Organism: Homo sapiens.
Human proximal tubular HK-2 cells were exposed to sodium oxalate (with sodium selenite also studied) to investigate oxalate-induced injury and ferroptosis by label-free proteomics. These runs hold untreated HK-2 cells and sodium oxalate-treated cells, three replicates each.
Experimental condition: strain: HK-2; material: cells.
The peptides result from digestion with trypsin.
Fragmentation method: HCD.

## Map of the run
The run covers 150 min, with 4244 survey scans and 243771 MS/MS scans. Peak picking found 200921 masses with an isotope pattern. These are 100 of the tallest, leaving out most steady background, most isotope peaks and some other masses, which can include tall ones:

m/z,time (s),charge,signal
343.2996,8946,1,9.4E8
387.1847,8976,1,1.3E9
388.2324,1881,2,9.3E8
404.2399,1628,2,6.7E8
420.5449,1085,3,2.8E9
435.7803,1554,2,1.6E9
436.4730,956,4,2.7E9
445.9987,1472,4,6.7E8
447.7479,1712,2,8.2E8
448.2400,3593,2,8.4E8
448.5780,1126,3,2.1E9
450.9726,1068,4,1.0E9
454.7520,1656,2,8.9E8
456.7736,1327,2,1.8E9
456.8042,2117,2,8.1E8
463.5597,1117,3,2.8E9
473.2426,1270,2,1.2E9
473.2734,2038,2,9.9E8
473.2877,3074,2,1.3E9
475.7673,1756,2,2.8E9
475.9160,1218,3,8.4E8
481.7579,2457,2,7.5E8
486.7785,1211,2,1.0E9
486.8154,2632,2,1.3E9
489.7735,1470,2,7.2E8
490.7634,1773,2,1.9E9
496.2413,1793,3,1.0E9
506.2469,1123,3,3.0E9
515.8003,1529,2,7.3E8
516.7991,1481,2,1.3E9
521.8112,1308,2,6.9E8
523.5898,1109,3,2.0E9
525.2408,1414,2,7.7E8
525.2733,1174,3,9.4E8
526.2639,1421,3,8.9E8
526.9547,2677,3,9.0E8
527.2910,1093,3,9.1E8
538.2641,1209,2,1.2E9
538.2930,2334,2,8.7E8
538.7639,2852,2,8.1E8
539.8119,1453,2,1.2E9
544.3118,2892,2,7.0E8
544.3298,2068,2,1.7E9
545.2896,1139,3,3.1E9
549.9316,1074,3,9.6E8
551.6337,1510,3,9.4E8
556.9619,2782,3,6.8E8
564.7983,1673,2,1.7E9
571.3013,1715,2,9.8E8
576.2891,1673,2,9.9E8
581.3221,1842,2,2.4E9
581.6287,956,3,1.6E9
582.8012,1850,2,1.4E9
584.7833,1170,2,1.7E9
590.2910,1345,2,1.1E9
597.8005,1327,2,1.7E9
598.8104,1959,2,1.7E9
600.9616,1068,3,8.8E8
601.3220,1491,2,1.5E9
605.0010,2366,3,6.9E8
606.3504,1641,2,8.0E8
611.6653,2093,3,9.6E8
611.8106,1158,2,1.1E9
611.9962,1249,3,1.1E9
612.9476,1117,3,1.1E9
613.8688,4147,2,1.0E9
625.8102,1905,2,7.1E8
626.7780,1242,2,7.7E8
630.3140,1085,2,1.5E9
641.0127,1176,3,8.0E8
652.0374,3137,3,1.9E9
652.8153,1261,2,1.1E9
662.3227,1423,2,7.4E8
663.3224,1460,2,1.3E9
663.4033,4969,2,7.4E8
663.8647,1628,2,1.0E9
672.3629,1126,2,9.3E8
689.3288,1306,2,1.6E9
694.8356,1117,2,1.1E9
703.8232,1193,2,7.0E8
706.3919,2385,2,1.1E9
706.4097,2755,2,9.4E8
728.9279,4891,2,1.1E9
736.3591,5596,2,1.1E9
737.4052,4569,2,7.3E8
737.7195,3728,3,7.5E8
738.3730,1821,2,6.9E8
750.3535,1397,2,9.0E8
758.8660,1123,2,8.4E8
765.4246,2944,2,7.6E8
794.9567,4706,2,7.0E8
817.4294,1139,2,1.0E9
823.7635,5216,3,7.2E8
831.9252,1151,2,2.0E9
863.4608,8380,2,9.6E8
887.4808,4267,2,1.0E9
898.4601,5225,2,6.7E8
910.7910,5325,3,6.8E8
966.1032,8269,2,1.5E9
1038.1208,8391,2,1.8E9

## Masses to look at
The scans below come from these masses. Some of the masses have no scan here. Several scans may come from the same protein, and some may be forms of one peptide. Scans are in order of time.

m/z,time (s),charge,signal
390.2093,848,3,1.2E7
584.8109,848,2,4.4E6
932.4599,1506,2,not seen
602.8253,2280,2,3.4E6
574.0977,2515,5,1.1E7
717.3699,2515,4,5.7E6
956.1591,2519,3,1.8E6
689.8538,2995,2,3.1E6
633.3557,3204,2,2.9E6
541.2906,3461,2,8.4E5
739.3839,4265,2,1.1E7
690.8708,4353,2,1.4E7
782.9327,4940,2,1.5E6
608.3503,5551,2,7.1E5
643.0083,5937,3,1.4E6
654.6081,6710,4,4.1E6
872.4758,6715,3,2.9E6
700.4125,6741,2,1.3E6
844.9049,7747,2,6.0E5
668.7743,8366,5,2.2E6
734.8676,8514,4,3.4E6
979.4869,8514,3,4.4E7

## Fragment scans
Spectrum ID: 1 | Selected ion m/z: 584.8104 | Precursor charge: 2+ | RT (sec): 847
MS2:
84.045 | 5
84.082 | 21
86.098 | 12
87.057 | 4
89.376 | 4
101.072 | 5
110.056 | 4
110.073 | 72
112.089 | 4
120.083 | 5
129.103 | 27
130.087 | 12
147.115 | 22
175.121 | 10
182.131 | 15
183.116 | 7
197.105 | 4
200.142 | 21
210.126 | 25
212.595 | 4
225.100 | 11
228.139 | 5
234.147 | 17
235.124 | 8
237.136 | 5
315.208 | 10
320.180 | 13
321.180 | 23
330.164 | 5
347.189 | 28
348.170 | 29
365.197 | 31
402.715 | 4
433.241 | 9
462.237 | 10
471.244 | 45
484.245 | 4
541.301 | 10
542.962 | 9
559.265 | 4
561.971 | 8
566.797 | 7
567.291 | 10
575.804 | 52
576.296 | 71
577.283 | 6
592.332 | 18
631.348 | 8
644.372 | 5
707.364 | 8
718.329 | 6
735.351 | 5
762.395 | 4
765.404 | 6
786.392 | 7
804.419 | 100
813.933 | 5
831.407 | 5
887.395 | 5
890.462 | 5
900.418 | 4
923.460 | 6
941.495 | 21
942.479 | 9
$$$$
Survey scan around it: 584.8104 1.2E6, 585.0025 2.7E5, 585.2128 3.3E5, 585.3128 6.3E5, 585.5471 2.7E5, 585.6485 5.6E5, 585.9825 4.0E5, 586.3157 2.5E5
Explained peaks: y1 = 147.115, y2 = 234.147, y3 = 321.180, y6 = 592.332, y7 = 707.364, y8 = 804.419, y8²⁺ = 402.715, y9 = 941.495, y9²⁺ = 471.244, b2 = 228.139, b3 = 365.197, b5 = 577.283, b7 = 735.351, y1-H2O = 129.103, y1-NH3 = 130.087, y9-H2O = 923.460, y9-H2O²⁺ = 462.237, b2-H2O = 210.126, b3-H2O = 347.189, b3-NH3 = 348.170, b5-H2O = 559.265, b7-NH3 = 718.329, b8-NH3 = 831.407, a1 = 101.072, a2 = 200.142, p-H2O²⁺ = 575.804, p-NH3²⁺ = 576.296, int. HP = 235.124, int. VH = 237.136, int. PDTGI = 484.245, immonium Q-NH3 = 84.045, immonium K-NH3 = 84.082, immonium L/I = 86.098, immonium H = 110.073
Match: QVHPDTGISSK, probability 99%
Source protein: Histone H2B type 3-B (H2BC26, Q8N257) (or a close relative)

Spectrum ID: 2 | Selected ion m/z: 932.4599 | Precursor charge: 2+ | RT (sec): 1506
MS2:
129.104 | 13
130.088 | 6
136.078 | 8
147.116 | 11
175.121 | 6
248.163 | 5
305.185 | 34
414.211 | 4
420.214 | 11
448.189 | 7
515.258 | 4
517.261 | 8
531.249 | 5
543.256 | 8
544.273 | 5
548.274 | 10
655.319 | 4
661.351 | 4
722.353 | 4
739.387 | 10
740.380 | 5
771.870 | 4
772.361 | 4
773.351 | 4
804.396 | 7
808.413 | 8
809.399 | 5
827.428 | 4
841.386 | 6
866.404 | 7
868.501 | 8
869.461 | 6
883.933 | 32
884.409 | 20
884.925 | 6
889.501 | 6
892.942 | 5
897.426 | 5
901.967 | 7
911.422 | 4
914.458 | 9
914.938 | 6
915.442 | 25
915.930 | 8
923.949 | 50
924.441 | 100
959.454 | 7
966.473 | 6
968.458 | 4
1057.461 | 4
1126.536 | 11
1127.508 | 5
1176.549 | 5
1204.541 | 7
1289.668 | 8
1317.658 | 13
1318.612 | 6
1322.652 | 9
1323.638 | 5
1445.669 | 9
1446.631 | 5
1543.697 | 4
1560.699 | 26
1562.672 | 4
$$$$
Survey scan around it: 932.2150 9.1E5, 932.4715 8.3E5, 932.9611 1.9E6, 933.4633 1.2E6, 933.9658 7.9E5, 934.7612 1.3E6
Explained peaks: none made
Match: no peptide assigned

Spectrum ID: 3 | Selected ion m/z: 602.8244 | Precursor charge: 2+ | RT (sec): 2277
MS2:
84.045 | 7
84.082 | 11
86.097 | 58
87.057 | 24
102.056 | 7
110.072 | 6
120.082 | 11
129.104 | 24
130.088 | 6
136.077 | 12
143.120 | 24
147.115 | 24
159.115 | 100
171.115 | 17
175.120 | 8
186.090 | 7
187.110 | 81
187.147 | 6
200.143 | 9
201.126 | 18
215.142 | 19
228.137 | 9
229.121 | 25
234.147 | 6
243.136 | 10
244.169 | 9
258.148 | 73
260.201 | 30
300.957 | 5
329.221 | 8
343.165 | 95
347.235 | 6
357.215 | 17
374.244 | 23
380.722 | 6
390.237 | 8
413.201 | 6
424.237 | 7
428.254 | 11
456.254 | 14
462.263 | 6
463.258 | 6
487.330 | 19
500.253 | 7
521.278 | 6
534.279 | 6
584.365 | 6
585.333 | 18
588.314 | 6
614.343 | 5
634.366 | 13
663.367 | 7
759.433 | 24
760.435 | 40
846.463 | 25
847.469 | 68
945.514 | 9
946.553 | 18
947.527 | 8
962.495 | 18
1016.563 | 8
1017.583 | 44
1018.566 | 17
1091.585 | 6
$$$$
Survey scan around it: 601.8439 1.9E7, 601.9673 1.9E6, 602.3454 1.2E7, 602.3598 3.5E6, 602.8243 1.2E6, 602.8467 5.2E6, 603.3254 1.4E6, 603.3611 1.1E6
Explained peaks: y1 = 147.115, y4 = 390.237, y5 = 521.278, y6 = 634.366, y8 = 847.469, y8²⁺ = 424.237, y9 = 962.495, b2 = 243.136, y1-H2O = 129.104, y1-NH3 = 130.088, a2 = 215.142, immonium E-H2O = 84.045, immonium K-NH3 = 84.082, immonium L/I = 86.097, immonium N = 87.057, immonium E = 102.056
Match: LEDNVLMSGVK, probability 99%
Source protein: Protein FAM3C (FAM3C, Q92520)

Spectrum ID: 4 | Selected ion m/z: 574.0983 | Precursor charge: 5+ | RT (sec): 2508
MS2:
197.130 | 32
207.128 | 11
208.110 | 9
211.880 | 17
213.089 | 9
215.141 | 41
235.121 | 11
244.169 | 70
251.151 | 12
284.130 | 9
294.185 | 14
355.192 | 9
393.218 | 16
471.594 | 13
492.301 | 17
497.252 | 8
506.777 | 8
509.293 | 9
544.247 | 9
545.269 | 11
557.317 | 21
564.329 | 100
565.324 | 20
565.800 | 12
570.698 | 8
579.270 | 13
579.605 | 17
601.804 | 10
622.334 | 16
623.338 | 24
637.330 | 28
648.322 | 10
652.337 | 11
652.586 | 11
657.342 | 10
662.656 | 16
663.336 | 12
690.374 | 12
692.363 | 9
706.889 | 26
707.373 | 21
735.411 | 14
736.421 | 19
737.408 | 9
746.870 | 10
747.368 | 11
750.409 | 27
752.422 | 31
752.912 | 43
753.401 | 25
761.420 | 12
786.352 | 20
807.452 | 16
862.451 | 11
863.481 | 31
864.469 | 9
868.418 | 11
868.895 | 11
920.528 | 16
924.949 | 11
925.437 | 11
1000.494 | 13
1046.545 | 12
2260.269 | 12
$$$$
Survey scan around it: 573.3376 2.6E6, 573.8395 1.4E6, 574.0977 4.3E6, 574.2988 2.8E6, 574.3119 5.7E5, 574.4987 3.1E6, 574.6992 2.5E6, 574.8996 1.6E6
Explained peaks: y2 = 244.169, y5 = 637.330, y6 = 750.409, y7 = 863.481, y9²⁺ = 557.317, y12²⁺ = 706.889, y12³⁺ = 471.594, y3-H2O = 355.192, b7-H2O = 786.352, b16-H2O²⁺ = 868.418, b17-H2O²⁺ = 924.949, a2 = 215.141, p-NH3⁵⁺ = 570.698
Match: ELESAHHPFTAPHPSDIHLLYTEPK, probability 90%
Source protein: Aspartate--tRNA ligase, mitochondrial (DARS2, Q6PI48)

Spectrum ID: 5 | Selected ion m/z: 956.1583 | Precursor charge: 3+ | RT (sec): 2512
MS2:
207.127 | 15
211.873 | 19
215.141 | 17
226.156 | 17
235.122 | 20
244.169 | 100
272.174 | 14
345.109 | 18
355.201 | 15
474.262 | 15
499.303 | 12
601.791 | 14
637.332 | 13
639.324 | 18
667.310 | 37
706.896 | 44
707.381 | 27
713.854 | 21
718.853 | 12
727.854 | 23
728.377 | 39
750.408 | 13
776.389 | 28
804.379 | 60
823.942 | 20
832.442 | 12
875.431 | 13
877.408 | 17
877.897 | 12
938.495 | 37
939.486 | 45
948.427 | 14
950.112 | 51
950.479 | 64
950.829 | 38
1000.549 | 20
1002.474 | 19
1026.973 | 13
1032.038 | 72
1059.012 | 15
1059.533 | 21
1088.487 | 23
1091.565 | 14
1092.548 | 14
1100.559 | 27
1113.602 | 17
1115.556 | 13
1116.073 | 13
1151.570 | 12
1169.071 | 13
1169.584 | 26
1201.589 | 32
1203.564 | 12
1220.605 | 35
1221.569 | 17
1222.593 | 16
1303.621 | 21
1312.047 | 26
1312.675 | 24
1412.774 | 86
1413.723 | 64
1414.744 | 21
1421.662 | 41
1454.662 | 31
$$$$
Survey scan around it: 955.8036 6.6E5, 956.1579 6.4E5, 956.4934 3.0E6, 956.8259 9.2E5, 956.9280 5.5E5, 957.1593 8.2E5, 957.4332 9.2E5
The same neutral mass as scan 4, in a different charge state and at about the same time. Recurring here: scan 4's y2, y5 and y6.
Explained peaks: y2 = 244.169, y4 = 474.262, y5 = 637.332, y6 = 750.408, y8 = 1000.549, y12 = 1412.774, y14²⁺ = 823.942, y18²⁺ = 1032.038, y19²⁺ = 1100.559, y20²⁺ = 1169.071, y23²⁺ = 1312.675, b6 = 667.310, b7 = 804.379, b13 = 1454.662, b13²⁺ = 727.854, b14²⁺ = 776.389, b16²⁺ = 877.408, b18²⁺ = 1002.474, b19²⁺ = 1059.012, b20²⁺ = 1115.556, y2-H2O = 226.156, y3-H2O = 355.201, y19-H2O²⁺ = 1091.565, y23-H2O²⁺ = 1303.621, b11-H2O²⁺ = 601.791, b13-H2O²⁺ = 718.853, a2 = 215.141, p-NH3³⁺ = 950.479
Match: ELESAHHPFTAPHPSDIHLLYTEPK, probability 99%
Source protein: Aspartate--tRNA ligase, mitochondrial (DARS2, Q6PI48)

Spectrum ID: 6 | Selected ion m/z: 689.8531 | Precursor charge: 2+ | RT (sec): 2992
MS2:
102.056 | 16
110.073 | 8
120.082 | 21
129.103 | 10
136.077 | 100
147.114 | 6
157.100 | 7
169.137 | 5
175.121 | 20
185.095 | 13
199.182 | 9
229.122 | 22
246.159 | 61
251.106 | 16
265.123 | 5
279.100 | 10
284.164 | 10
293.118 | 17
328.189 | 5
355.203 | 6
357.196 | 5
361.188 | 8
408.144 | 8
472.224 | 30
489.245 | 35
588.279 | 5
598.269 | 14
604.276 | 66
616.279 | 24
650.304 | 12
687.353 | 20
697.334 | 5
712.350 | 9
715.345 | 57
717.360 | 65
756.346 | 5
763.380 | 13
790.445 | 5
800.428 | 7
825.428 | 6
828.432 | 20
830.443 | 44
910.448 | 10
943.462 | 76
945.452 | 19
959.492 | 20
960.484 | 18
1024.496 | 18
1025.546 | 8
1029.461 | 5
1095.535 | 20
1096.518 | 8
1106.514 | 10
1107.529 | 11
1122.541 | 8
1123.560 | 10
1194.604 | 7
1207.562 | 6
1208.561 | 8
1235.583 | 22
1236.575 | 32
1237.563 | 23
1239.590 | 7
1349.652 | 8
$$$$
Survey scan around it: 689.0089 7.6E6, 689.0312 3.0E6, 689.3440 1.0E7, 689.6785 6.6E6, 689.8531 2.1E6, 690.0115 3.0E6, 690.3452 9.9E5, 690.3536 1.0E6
Explained peaks: y1 = 175.121, y5 = 650.304, y6 = 763.380, y7 = 910.448, y8 = 1024.496, y9 = 1095.535, y10 = 1194.604, b2 = 185.095, b3 = 284.164, b4 = 355.203, a2 = 157.100, immonium E = 102.056, immonium F = 120.082
Match: SPVANFIMESQR, probability 90%
Source protein: Aspartate--tRNA ligase, mitochondrial (DARS2, Q6PI48)

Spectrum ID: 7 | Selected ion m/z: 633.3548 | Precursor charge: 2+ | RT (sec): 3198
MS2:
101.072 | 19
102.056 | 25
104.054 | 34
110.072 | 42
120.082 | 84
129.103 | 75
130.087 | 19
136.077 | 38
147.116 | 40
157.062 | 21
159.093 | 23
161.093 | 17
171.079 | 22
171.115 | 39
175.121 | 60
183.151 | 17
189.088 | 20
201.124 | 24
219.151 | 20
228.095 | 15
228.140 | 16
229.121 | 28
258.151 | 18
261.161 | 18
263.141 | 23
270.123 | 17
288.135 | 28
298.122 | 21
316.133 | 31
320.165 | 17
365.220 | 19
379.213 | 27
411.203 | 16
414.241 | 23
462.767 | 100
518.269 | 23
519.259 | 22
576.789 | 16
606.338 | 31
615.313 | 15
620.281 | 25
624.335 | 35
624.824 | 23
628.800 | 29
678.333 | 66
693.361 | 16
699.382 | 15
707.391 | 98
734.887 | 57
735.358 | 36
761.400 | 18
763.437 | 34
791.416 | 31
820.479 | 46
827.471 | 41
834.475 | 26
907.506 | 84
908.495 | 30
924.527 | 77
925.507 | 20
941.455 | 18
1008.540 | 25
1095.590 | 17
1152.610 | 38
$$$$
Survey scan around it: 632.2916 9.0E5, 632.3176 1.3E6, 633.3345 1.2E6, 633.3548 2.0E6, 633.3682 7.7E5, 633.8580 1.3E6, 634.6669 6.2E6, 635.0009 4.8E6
Explained peaks: y1 = 175.121, y3 = 379.213, y5 = 606.338, y6 = 707.391, y7 = 820.479, y8 = 907.506, y10 = 1095.590, y11 = 1152.610, b2 = 171.115, b3 = 258.151, immonium F = 120.082
Match: LGSTSITNLGFR, probability 99%
Source protein: Protein FAM3C (FAM3C, Q92520)

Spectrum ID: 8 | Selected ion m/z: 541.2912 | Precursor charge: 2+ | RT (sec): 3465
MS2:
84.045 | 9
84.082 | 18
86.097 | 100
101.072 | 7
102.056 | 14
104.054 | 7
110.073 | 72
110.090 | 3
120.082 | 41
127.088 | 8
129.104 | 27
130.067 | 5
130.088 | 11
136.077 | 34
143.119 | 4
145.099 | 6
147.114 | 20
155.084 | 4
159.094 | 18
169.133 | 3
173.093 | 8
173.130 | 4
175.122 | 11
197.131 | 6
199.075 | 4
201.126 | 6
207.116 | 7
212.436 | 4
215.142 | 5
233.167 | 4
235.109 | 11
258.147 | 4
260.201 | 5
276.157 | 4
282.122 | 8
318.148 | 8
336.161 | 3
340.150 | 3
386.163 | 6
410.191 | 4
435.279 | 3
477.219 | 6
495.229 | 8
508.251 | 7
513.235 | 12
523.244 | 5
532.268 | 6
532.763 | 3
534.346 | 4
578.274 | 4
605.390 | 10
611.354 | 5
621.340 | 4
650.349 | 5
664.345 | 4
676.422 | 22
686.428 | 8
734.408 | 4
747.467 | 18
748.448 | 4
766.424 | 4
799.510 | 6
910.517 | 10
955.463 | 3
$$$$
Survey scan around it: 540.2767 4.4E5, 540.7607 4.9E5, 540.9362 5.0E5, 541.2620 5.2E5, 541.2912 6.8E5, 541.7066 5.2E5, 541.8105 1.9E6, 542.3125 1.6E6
Explained peaks: y1 = 147.114, y2 = 276.157, y4 = 508.251, y6 = 734.408, y1-H2O = 129.104, y1-NH3 = 130.088, y2-H2O = 258.147, a1 = 102.056, a2 = 173.093, p-H2O²⁺ = 532.268, p-NH3²⁺ = 532.763, immonium E-H2O = 84.045, immonium K-NH3 = 84.082, immonium L/I = 86.097, immonium M = 104.054, immonium F = 120.082
Match: EAFLITMEK, probability 50%
Source protein: Insulin-degrading enzyme (IDE, P14735), if the peptide is right

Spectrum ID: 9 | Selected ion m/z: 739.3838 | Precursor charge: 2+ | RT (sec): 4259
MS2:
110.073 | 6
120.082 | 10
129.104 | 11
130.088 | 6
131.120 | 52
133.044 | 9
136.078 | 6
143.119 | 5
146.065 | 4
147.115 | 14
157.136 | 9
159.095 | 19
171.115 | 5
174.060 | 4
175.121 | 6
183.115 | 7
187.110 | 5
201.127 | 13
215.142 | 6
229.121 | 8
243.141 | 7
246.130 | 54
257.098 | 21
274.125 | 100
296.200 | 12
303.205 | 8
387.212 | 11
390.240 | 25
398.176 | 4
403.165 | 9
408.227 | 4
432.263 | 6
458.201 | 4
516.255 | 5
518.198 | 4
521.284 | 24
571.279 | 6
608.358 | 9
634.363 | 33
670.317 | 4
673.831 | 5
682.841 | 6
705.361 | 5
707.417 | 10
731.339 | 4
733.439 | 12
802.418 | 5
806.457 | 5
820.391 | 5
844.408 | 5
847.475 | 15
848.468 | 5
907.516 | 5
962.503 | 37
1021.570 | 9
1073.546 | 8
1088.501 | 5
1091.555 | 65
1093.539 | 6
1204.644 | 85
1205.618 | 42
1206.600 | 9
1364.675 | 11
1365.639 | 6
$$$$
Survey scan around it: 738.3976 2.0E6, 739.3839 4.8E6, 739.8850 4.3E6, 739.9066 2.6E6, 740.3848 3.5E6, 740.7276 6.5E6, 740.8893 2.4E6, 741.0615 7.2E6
Against scan 3, the neutral mass is about 273.12 Da heavier. The peaks in common include that scan's y1, y4, y5, y6, y8 and y9. Moved by the same mass: scan 3's b2 to 516.255 (b4 here).
Explained peaks: y1 = 147.115, y3 = 303.205, y4 = 390.240, y5 = 521.284, y6 = 634.363, y7 = 733.439, y8 = 847.475, y9 = 962.503, y10 = 1091.555, y11 = 1204.644, y12 = 1364.675, y12²⁺ = 682.841, b2 = 274.125, b3 = 387.212, b4 = 516.255, b7 = 844.408, y1-H2O = 129.104, y1-NH3 = 130.088, y10-H2O = 1073.546, y12-H2O²⁺ = 673.831, a2 = 246.130, int. C[Carbamidomethyl]LED = 518.198, immonium C(cam) = 133.044
Match: IC[Carbamidomethyl]LEDNVLMSGVK, probability 99%
Source protein: Protein FAM3C (FAM3C, Q92520)

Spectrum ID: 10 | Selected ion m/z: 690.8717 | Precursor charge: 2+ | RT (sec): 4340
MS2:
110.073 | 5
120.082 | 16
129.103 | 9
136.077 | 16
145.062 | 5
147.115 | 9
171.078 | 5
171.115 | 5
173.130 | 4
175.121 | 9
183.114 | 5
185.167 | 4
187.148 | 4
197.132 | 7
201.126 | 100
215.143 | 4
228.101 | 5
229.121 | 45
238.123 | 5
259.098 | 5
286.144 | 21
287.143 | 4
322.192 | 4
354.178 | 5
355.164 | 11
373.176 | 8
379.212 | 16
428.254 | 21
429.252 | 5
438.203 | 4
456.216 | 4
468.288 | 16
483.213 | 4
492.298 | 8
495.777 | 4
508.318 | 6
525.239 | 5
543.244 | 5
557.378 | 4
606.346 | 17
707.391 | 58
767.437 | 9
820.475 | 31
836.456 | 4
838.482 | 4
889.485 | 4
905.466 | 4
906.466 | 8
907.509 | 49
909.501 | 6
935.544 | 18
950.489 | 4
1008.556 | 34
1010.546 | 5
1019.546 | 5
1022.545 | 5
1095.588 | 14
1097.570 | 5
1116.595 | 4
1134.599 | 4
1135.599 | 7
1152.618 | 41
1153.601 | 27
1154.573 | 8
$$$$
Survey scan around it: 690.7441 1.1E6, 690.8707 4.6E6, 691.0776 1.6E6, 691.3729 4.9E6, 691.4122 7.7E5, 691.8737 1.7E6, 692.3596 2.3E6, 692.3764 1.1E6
Compared with scan 7, this peptide measures about 115.03 Da heavier. Shared peaks include scan 7's y1, y3, y5, y6, y7, y8, y10 and y11. Moved by the same mass: that scan's b2 to 286.144 (b3 here), b3 to 373.176 (b4 here).
Explained peaks: y1 = 175.121, y2 = 322.192, y3 = 379.212, y4 = 492.298, y5 = 606.346, y6 = 707.391, y7 = 820.475, y8 = 907.509, y9 = 1008.556, y10 = 1095.588, y11 = 1152.618, b2 = 229.121, b3 = 286.144, b4 = 373.176, y9-H2O²⁺ = 495.777, y11-H2O = 1134.599, b4-H2O = 355.164, b5-H2O = 456.216, b6-H2O = 543.244, a2 = 201.126, int. GS = 145.062, int. LG = 171.115, int. IT-CO = 187.148, int. IT-H2O = 197.132, int. IT = 215.143, immonium F = 120.082
Match: DLGSTSITNLGFR, probability 99%
Source protein: Protein FAM3C (FAM3C, Q92520)

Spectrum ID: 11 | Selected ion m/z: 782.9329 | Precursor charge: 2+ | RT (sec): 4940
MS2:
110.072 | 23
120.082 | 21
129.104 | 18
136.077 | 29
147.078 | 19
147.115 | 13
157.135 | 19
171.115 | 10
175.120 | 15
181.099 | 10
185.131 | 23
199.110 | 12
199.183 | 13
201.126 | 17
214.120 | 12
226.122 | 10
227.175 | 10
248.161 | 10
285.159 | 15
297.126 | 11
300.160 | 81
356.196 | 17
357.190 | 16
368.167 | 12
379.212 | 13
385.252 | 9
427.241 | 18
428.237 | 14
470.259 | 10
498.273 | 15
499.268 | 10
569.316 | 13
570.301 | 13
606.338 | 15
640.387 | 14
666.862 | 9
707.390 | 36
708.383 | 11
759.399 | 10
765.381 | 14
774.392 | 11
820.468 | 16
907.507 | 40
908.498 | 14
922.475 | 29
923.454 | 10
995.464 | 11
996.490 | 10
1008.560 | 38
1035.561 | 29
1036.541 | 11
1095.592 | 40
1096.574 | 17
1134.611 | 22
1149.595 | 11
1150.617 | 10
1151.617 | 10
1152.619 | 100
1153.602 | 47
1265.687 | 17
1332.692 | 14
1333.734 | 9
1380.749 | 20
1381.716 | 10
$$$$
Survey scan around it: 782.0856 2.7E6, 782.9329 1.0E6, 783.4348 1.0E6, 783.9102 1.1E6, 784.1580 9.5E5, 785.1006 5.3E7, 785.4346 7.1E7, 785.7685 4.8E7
Compared with scan 10, this peptide measures about 184.12 Da heavier. Recurring here: scan 10's y3, y5, y6, y7, y8, y9, y10 and y11. Moved by the same mass: scan 10's b3 to 470.259 (b5 here).
Explained peaks: y1 = 175.120, y3 = 379.212, y5 = 606.338, y6 = 707.390, y7 = 820.468, y8 = 907.507, y9 = 1008.560, y10 = 1095.592, y11 = 1152.619, y12 = 1265.687, y13 = 1380.749, b2 = 185.131, b3 = 300.160, b5 = 470.259, y11-H2O = 1134.611, a2 = 157.135, int. LG = 171.115, int. SI = 201.126, int. NLG = 285.159, immonium F = 120.082
Match: IADLGSTSITNLGFR, probability 99%
Source protein: Protein FAM3C (FAM3C, Q92520)

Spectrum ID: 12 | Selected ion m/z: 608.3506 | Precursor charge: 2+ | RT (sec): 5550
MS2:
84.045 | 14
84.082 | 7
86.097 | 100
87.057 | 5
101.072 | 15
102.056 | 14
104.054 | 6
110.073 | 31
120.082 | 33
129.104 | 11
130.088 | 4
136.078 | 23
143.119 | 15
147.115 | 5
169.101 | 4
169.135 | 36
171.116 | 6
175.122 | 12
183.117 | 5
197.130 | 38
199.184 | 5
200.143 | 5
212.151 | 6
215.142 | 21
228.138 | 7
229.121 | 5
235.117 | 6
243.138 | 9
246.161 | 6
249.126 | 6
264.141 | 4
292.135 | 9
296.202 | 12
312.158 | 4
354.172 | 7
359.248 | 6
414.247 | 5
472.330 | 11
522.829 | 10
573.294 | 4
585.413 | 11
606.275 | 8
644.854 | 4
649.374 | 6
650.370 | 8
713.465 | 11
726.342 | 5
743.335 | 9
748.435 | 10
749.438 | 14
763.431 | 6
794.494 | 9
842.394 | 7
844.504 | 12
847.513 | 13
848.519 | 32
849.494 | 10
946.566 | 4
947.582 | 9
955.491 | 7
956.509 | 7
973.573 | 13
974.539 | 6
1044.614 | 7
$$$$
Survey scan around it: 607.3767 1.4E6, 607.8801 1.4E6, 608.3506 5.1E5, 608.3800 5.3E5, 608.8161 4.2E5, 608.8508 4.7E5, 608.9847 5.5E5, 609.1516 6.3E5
Explained peaks: y1 = 175.122, y2 = 246.161, y3 = 359.248, y4 = 472.330, y5 = 585.413, y6 = 713.465, y7 = 844.504, y8 = 973.573, b2 = 243.138, y7-NH3²⁺ = 414.247, y8-NH3 = 956.509, b3-H2O = 354.172, b6-H2O = 726.342, a1 = 102.056, a2 = 215.142, immonium E-H2O = 84.045, immonium L/I = 86.097, immonium Q = 101.072, immonium M = 104.054
Match: ELEMQLLLAR, probability 99%
Source protein: Sterol 26-hydroxylase, mitochondrial (CYP27A1, Q02318)

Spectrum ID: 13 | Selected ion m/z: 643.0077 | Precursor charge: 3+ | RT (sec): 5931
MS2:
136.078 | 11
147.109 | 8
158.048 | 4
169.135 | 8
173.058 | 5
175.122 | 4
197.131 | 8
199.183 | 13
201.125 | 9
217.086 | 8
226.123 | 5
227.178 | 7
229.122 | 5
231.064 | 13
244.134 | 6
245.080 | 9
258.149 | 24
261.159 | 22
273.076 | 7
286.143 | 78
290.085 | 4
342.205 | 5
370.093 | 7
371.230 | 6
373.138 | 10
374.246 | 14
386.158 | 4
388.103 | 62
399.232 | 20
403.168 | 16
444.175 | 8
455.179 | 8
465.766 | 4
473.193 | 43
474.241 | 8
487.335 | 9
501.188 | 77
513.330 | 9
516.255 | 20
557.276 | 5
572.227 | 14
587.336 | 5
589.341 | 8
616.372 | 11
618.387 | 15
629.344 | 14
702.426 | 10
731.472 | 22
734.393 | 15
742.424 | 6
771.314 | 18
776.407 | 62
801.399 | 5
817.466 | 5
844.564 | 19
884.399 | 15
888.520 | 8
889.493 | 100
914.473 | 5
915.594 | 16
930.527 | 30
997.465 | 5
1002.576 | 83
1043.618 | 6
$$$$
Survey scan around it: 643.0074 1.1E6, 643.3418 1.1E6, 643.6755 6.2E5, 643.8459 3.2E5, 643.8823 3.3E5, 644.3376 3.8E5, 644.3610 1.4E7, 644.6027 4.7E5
Explained peaks: y1 = 175.122, y4 = 474.241, y5 = 587.336, y6 = 734.393, y8 = 930.527, y8²⁺ = 465.766, y9 = 1043.618, b6 = 771.314, b6²⁺ = 386.158, b7 = 884.399, b8 = 997.465
Match: DHFNQEILPVFLNANR, probability 80%
Source protein: Aspartate--tRNA ligase, mitochondrial (DARS2, Q6PI48), if the peptide is right

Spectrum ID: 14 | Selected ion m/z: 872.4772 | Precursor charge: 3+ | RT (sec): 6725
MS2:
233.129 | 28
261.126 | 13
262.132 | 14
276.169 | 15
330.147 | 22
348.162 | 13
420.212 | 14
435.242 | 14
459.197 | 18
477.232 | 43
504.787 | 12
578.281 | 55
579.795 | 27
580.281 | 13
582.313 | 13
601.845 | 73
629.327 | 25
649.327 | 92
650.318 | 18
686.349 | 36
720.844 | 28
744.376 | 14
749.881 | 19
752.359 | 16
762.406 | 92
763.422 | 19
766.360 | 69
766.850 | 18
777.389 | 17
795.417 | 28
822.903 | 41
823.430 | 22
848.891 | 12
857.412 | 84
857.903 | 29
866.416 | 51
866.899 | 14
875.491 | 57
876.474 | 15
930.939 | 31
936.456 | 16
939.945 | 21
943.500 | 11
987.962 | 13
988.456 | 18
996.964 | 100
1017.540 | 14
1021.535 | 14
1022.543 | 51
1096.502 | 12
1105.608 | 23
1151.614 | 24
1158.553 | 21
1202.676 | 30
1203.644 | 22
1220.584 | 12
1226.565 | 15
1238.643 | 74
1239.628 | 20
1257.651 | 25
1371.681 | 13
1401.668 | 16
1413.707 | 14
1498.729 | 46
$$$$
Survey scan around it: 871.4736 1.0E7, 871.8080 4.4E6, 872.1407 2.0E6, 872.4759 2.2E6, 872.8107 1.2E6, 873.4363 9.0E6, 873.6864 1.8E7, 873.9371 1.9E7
Explained peaks: y10²⁺ = 504.787, y11 = 1105.608, y12 = 1202.676, y12²⁺ = 601.845, y20²⁺ = 1017.540, b5 = 582.313, b13 = 1413.707, b8-H2O = 876.474, b15-H2O²⁺ = 795.417
Match: MLSHLLQALDYGAPPHGGIALGLDR, probability 60%
Source protein: Aspartate--tRNA ligase, mitochondrial (DARS2, Q6PI48), if the peptide is right

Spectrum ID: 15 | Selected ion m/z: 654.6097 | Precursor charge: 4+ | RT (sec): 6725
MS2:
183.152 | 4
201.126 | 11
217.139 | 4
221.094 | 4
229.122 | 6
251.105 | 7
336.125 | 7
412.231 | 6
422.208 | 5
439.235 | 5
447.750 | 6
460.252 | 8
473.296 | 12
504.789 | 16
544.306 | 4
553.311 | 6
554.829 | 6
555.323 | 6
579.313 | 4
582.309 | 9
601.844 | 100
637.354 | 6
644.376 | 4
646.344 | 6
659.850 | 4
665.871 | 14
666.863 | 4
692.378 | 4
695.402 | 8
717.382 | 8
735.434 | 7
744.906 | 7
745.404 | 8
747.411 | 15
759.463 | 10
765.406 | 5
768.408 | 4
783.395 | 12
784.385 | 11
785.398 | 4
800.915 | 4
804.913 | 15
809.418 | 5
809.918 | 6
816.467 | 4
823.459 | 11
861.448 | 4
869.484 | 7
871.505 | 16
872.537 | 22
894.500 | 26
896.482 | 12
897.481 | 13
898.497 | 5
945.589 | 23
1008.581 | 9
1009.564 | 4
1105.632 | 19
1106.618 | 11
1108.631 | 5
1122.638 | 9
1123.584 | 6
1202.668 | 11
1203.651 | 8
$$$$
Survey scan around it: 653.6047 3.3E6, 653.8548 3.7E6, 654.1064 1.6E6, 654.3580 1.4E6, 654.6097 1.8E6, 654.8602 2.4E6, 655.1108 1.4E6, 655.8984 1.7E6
Explained peaks: y4 = 460.252, y6 = 644.376, y9 = 871.505, y10 = 1008.581, y10²⁺ = 504.789, y11 = 1105.632, y11²⁺ = 553.311, y12 = 1202.668, y12²⁺ = 601.844, y13²⁺ = 637.354, y14²⁺ = 665.871, y15²⁺ = 747.411, y16²⁺ = 804.913, y17²⁺ = 861.448, b5 = 582.309, b6 = 695.402, b7 = 823.459, b7²⁺ = 412.231, b8 = 894.500, b8²⁺ = 447.750, y5-H2O = 555.323, y11-H2O²⁺ = 544.306, b8-NH3²⁺ = 439.235, a2 = 217.139, int. LS = 201.126, int. YG = 221.094, int. LD = 229.122
Match: MLSHLLQALDYGAPPHGGIALGLDR, probability 99%
Source protein: Aspartate--tRNA ligase, mitochondrial (DARS2, Q6PI48)

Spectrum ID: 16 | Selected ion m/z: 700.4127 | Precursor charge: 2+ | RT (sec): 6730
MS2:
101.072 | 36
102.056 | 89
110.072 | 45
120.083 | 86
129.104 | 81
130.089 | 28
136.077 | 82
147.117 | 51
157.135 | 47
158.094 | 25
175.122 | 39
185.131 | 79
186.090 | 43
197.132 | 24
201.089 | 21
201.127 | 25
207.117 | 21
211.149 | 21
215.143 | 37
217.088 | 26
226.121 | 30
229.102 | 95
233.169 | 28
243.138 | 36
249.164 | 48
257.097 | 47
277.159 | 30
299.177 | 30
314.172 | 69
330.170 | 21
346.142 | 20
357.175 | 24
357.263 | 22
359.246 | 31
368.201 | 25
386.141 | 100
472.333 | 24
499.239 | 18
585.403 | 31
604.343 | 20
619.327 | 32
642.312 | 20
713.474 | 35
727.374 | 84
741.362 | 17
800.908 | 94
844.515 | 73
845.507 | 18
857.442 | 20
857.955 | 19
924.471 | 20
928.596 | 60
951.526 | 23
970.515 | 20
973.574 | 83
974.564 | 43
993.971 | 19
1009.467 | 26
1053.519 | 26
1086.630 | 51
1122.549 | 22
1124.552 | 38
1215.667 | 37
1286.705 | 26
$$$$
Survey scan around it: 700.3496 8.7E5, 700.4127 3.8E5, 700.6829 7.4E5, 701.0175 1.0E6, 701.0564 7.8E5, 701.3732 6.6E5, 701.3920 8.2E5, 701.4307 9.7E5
Against scan 12, this peptide measures about 184.12 Da heavier. Recurring here: scan 12's y1, y3, y4, y5, y6, y7 and y8.
Explained peaks: y1 = 175.122, y3 = 359.246, y4 = 472.333, y5 = 585.403, y6 = 713.474, y7 = 844.515, y8 = 973.574, y9 = 1086.630, y10 = 1215.667, y11 = 1286.705, b2 = 185.131, b3 = 314.172, y1-NH3 = 158.094, a2 = 157.135, immonium Q = 101.072, immonium E = 102.056
Match: IAELEMQLLLAR, probability 99%
Source protein: Sterol 26-hydroxylase, mitochondrial (CYP27A1, Q02318)

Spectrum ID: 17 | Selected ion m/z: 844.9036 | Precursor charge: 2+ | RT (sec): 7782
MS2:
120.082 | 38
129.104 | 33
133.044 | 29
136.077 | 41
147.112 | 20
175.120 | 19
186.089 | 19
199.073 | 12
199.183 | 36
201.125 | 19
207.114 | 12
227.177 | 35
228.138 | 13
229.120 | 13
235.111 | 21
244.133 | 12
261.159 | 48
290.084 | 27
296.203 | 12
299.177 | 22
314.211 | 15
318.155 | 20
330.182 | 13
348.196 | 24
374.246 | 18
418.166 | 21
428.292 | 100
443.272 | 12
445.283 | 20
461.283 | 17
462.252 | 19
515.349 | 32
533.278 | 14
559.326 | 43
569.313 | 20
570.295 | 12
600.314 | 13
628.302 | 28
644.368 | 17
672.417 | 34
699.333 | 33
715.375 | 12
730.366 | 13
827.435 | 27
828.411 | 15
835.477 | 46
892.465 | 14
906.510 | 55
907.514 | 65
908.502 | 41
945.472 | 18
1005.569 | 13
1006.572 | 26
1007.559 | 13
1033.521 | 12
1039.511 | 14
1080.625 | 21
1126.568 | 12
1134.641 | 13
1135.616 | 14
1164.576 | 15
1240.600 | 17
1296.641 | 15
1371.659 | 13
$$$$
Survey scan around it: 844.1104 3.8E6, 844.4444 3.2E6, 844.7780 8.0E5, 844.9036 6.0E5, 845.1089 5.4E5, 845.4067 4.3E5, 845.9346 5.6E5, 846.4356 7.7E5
Explained peaks: y1 = 175.120, y7 = 892.465, y8 = 1039.511, y9 = 1126.568, y10 = 1240.600, y11 = 1371.659, b3 = 318.155, immonium F = 120.082
Match: M[Oxidation]GIMNSFVNDIFER, probability 75%
Source protein: Histone H2B type 3-B (H2BC26, Q8N257) (or a close relative), if the peptide is right

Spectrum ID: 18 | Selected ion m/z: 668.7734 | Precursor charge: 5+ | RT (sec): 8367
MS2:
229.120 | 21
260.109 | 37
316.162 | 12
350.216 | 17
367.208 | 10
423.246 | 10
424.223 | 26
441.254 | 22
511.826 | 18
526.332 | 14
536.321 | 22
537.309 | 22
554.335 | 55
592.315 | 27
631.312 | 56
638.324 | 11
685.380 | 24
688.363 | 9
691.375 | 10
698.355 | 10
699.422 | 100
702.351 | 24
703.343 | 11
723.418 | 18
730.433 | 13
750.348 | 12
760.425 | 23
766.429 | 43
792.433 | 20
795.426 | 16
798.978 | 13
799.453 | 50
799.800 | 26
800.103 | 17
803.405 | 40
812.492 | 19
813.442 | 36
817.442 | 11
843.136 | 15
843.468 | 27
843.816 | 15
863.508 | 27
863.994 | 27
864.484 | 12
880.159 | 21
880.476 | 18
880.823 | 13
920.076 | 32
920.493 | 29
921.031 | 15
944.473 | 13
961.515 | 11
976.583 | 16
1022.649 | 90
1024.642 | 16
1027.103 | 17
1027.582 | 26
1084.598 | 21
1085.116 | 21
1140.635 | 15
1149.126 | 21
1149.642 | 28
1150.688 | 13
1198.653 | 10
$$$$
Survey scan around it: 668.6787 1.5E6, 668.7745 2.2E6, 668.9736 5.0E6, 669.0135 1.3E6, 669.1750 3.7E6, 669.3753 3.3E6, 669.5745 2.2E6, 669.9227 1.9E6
Explained peaks: y6 = 699.422, y6²⁺ = 350.216, y7 = 812.492, y9 = 1022.649, y9²⁺ = 511.826, y13²⁺ = 730.433, y14²⁺ = 798.978, y15²⁺ = 863.508, y17²⁺ = 976.583, y18²⁺ = 1027.103, y19²⁺ = 1084.598, y19³⁺ = 723.418, y20²⁺ = 1149.126, y20³⁺ = 766.429, y21²⁺ = 1198.653, y21³⁺ = 799.453, y22³⁺ = 843.136, b5 = 441.254, b6 = 554.335, b7 = 685.380, b8 = 813.442, b9 = 944.473, y20-NH3²⁺ = 1140.635, b4-NH3 = 367.208, b5-H2O = 423.246, b5-NH3 = 424.223, b6-H2O = 536.321, b6-NH3 = 537.309, b8-H2O = 795.426, int. VE = 229.120, int. MQ = 260.109, y22³⁺+i = 843.468
Match: QAALGIMQMVEDTLIEHAHTKPLLPSQLVR, probability 99%
Source protein: Insulin-degrading enzyme (IDE, P14735)

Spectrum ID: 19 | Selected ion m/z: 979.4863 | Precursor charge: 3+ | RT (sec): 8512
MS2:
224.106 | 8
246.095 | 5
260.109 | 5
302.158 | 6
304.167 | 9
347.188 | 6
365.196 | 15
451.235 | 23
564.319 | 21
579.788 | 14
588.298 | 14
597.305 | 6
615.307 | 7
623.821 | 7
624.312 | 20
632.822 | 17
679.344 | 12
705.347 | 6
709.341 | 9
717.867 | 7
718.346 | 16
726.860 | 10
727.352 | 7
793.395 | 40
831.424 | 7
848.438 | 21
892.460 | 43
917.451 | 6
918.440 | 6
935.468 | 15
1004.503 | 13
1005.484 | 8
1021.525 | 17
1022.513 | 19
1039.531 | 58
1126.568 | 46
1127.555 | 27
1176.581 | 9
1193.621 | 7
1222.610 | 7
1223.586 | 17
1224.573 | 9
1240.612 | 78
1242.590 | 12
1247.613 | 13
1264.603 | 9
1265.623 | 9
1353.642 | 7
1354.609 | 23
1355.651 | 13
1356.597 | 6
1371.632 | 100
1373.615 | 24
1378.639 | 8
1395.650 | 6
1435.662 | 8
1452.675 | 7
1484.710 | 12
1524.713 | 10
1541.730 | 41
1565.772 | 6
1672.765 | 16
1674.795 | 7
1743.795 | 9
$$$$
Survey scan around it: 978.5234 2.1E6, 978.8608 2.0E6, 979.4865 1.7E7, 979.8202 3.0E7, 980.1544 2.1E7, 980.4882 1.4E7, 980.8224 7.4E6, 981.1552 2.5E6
Explained peaks: y2 = 304.167, y3 = 451.235, y4 = 564.319, y5 = 679.344, y6 = 793.395, y7 = 892.460, y8 = 1039.531, y9 = 1126.568, y10 = 1240.612, y11 = 1371.632, y12 = 1484.710, y13 = 1541.730, y14 = 1672.765, y15 = 1743.795, b3 = 365.196, b8 = 848.438, b9 = 935.468, b11 = 1193.621, b11²⁺ = 597.305, b12 = 1264.603, b12²⁺ = 632.822, b13 = 1395.650, b14 = 1452.675, b14²⁺ = 726.860, b15 = 1565.772, y8-H2O = 1021.525, y8-NH3 = 1022.513, y10-H2O = 1222.610, y10-NH3 = 1223.586, y11-H2O = 1353.642, y11-NH3 = 1354.609, y13-NH3 = 1524.713, b3-H2O = 347.188, b9-H2O = 917.451, b9-NH3 = 918.440, b10-H2O = 1004.503, b10-NH3 = 1005.484, b11-NH3 = 1176.581, b11-H2O²⁺ = 588.298, b12-NH3 = 1247.613, b12-H2O²⁺ = 623.821, b12-NH3²⁺ = 624.312, b13-NH3 = 1378.639, b14-NH3 = 1435.662, b14-NH3²⁺ = 718.346, int. MN = 246.095, int. AMG = 260.109, int. MGI = 302.158
Match: QVHPDTGISSK[Carbamyl]AMGIMNSFVNDIFER, probability 90%
Source protein: Histone H2B type 3-B (H2BC26, Q8N257) (or a close relative)

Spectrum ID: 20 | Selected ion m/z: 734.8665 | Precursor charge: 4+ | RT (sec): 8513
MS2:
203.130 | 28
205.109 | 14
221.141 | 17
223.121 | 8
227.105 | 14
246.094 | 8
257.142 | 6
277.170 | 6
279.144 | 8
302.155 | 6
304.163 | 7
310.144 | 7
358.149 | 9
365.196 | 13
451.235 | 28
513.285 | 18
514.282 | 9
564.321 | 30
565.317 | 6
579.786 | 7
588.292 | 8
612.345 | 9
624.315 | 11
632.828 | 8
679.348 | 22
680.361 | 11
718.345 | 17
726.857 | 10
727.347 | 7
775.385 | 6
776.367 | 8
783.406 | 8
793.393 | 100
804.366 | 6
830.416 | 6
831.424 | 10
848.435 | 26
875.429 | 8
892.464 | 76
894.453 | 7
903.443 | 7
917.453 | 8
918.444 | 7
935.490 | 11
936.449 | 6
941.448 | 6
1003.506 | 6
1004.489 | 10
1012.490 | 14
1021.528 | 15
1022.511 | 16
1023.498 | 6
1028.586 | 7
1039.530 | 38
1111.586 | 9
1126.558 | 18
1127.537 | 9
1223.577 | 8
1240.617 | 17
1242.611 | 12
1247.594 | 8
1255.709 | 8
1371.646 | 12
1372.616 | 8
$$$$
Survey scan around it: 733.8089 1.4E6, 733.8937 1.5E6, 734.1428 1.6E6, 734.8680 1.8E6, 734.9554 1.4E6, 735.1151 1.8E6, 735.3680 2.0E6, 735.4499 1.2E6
The same neutral mass as scan 19, at another charge and at about the same time. Shared peaks include that scan's y4, y5, y6, y7, y8, y9, y10 and y11.
Explained peaks: y2 = 304.163, y3 = 451.235, y4 = 564.321, y5 = 679.348, y6 = 793.393, y7 = 892.464, y8 = 1039.530, y9 = 1126.558, y10 = 1240.617, y11 = 1371.646, b3 = 365.196, b8 = 848.435, b12²⁺ = 632.828, b14²⁺ = 726.857, b15²⁺ = 783.406, y6-H2O = 775.385, y6-NH3 = 776.367, y7-NH3 = 875.429, y8-H2O = 1021.528, y8-NH3 = 1022.511, y10-NH3 = 1223.577, b8-H2O = 830.416, b9-H2O = 917.453, b9-NH3 = 918.444, b10-H2O = 1004.489, b11-H2O²⁺ = 588.292, b12-NH3 = 1247.594, b12-NH3²⁺ = 624.315, b14-NH3²⁺ = 718.345, int. MN = 246.094, int. MGI = 302.155
Match: QVHPDTGISSK[Carbamyl]AMGIMNSFVNDIFER, probability 90%
Source protein: Histone H2B type 3-B (H2BC26, Q8N257) (or a close relative)

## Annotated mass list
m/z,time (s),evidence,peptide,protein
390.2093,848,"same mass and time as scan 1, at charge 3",QVHPDTGISSK,H2BC26 (or a close relative)
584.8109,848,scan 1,QVHPDTGISSK,H2BC26 (or a close relative)
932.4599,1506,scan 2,unlabelled,-
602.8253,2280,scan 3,LEDNVLMSGVK,FAM3C
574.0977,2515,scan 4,ELESAHHPFTAPHPSDIHLLYTEPK,DARS2
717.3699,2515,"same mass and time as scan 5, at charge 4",ELESAHHPFTAPHPSDIHLLYTEPK,DARS2
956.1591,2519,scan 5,ELESAHHPFTAPHPSDIHLLYTEPK,DARS2
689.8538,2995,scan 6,SPVANFIMESQR,DARS2
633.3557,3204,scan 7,LGSTSITNLGFR,FAM3C
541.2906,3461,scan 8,EAFLITMEK (only a guess),"IDE, if the peptide is right"
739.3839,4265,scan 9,IC[Carbamidomethyl]LEDNVLMSGVK,FAM3C
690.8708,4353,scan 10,DLGSTSITNLGFR,FAM3C
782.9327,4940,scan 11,IADLGSTSITNLGFR,FAM3C
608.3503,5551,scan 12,ELEMQLLLAR,CYP27A1
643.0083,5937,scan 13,DHFNQEILPVFLNANR (uncertain),"DARS2, if the peptide is right"
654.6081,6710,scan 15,MLSHLLQALDYGAPPHGGIALGLDR,DARS2
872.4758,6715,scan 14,MLSHLLQALDYGAPPHGGIALGLDR (uncertain),"DARS2, if the peptide is right"
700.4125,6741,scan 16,IAELEMQLLLAR,CYP27A1
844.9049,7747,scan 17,M[Oxidation]GIMNSFVNDIFER (uncertain),"H2BC26 (or a close relative), if the peptide is right"
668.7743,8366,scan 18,QAALGIMQMVEDTLIEHAHTKPLLPSQLVR,IDE
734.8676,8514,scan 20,QVHPDTGISSK[Carbamyl]AMGIMNSFVNDIFER,H2BC26 (or a close relative)
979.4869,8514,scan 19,QVHPDTGISSK[Carbamyl]AMGIMNSFVNDIFER,H2BC26 (or a close relative)

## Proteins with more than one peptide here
- Scans 1, 19 and 20: 2 peptides of Histone H2B type 3-B (H2BC26, Q8N257). These scans cover residues 48-73 of its 126 residues. Each could also come from a close relative. Scan 17 may belong here too.
- Scans 3, 7, 9, 10 and 11: 5 peptides of Protein FAM3C (FAM3C, Q92520). These scans cover residues 85-97 and 165-179 of its 227 residues.
- Scans 4, 5, 6 and 15: 3 peptides of Aspartate--tRNA ligase, mitochondrial (DARS2, Q6PI48). These scans cover residues 412-423, 496-520 and 563-587 of its 645 residues. Scans 13 and 14 may belong here too.
- Scans 12 and 16: 2 peptides of Sterol 26-hydroxylase, mitochondrial (CYP27A1, Q02318). These scans cover residues 481-492 of its 531 residues.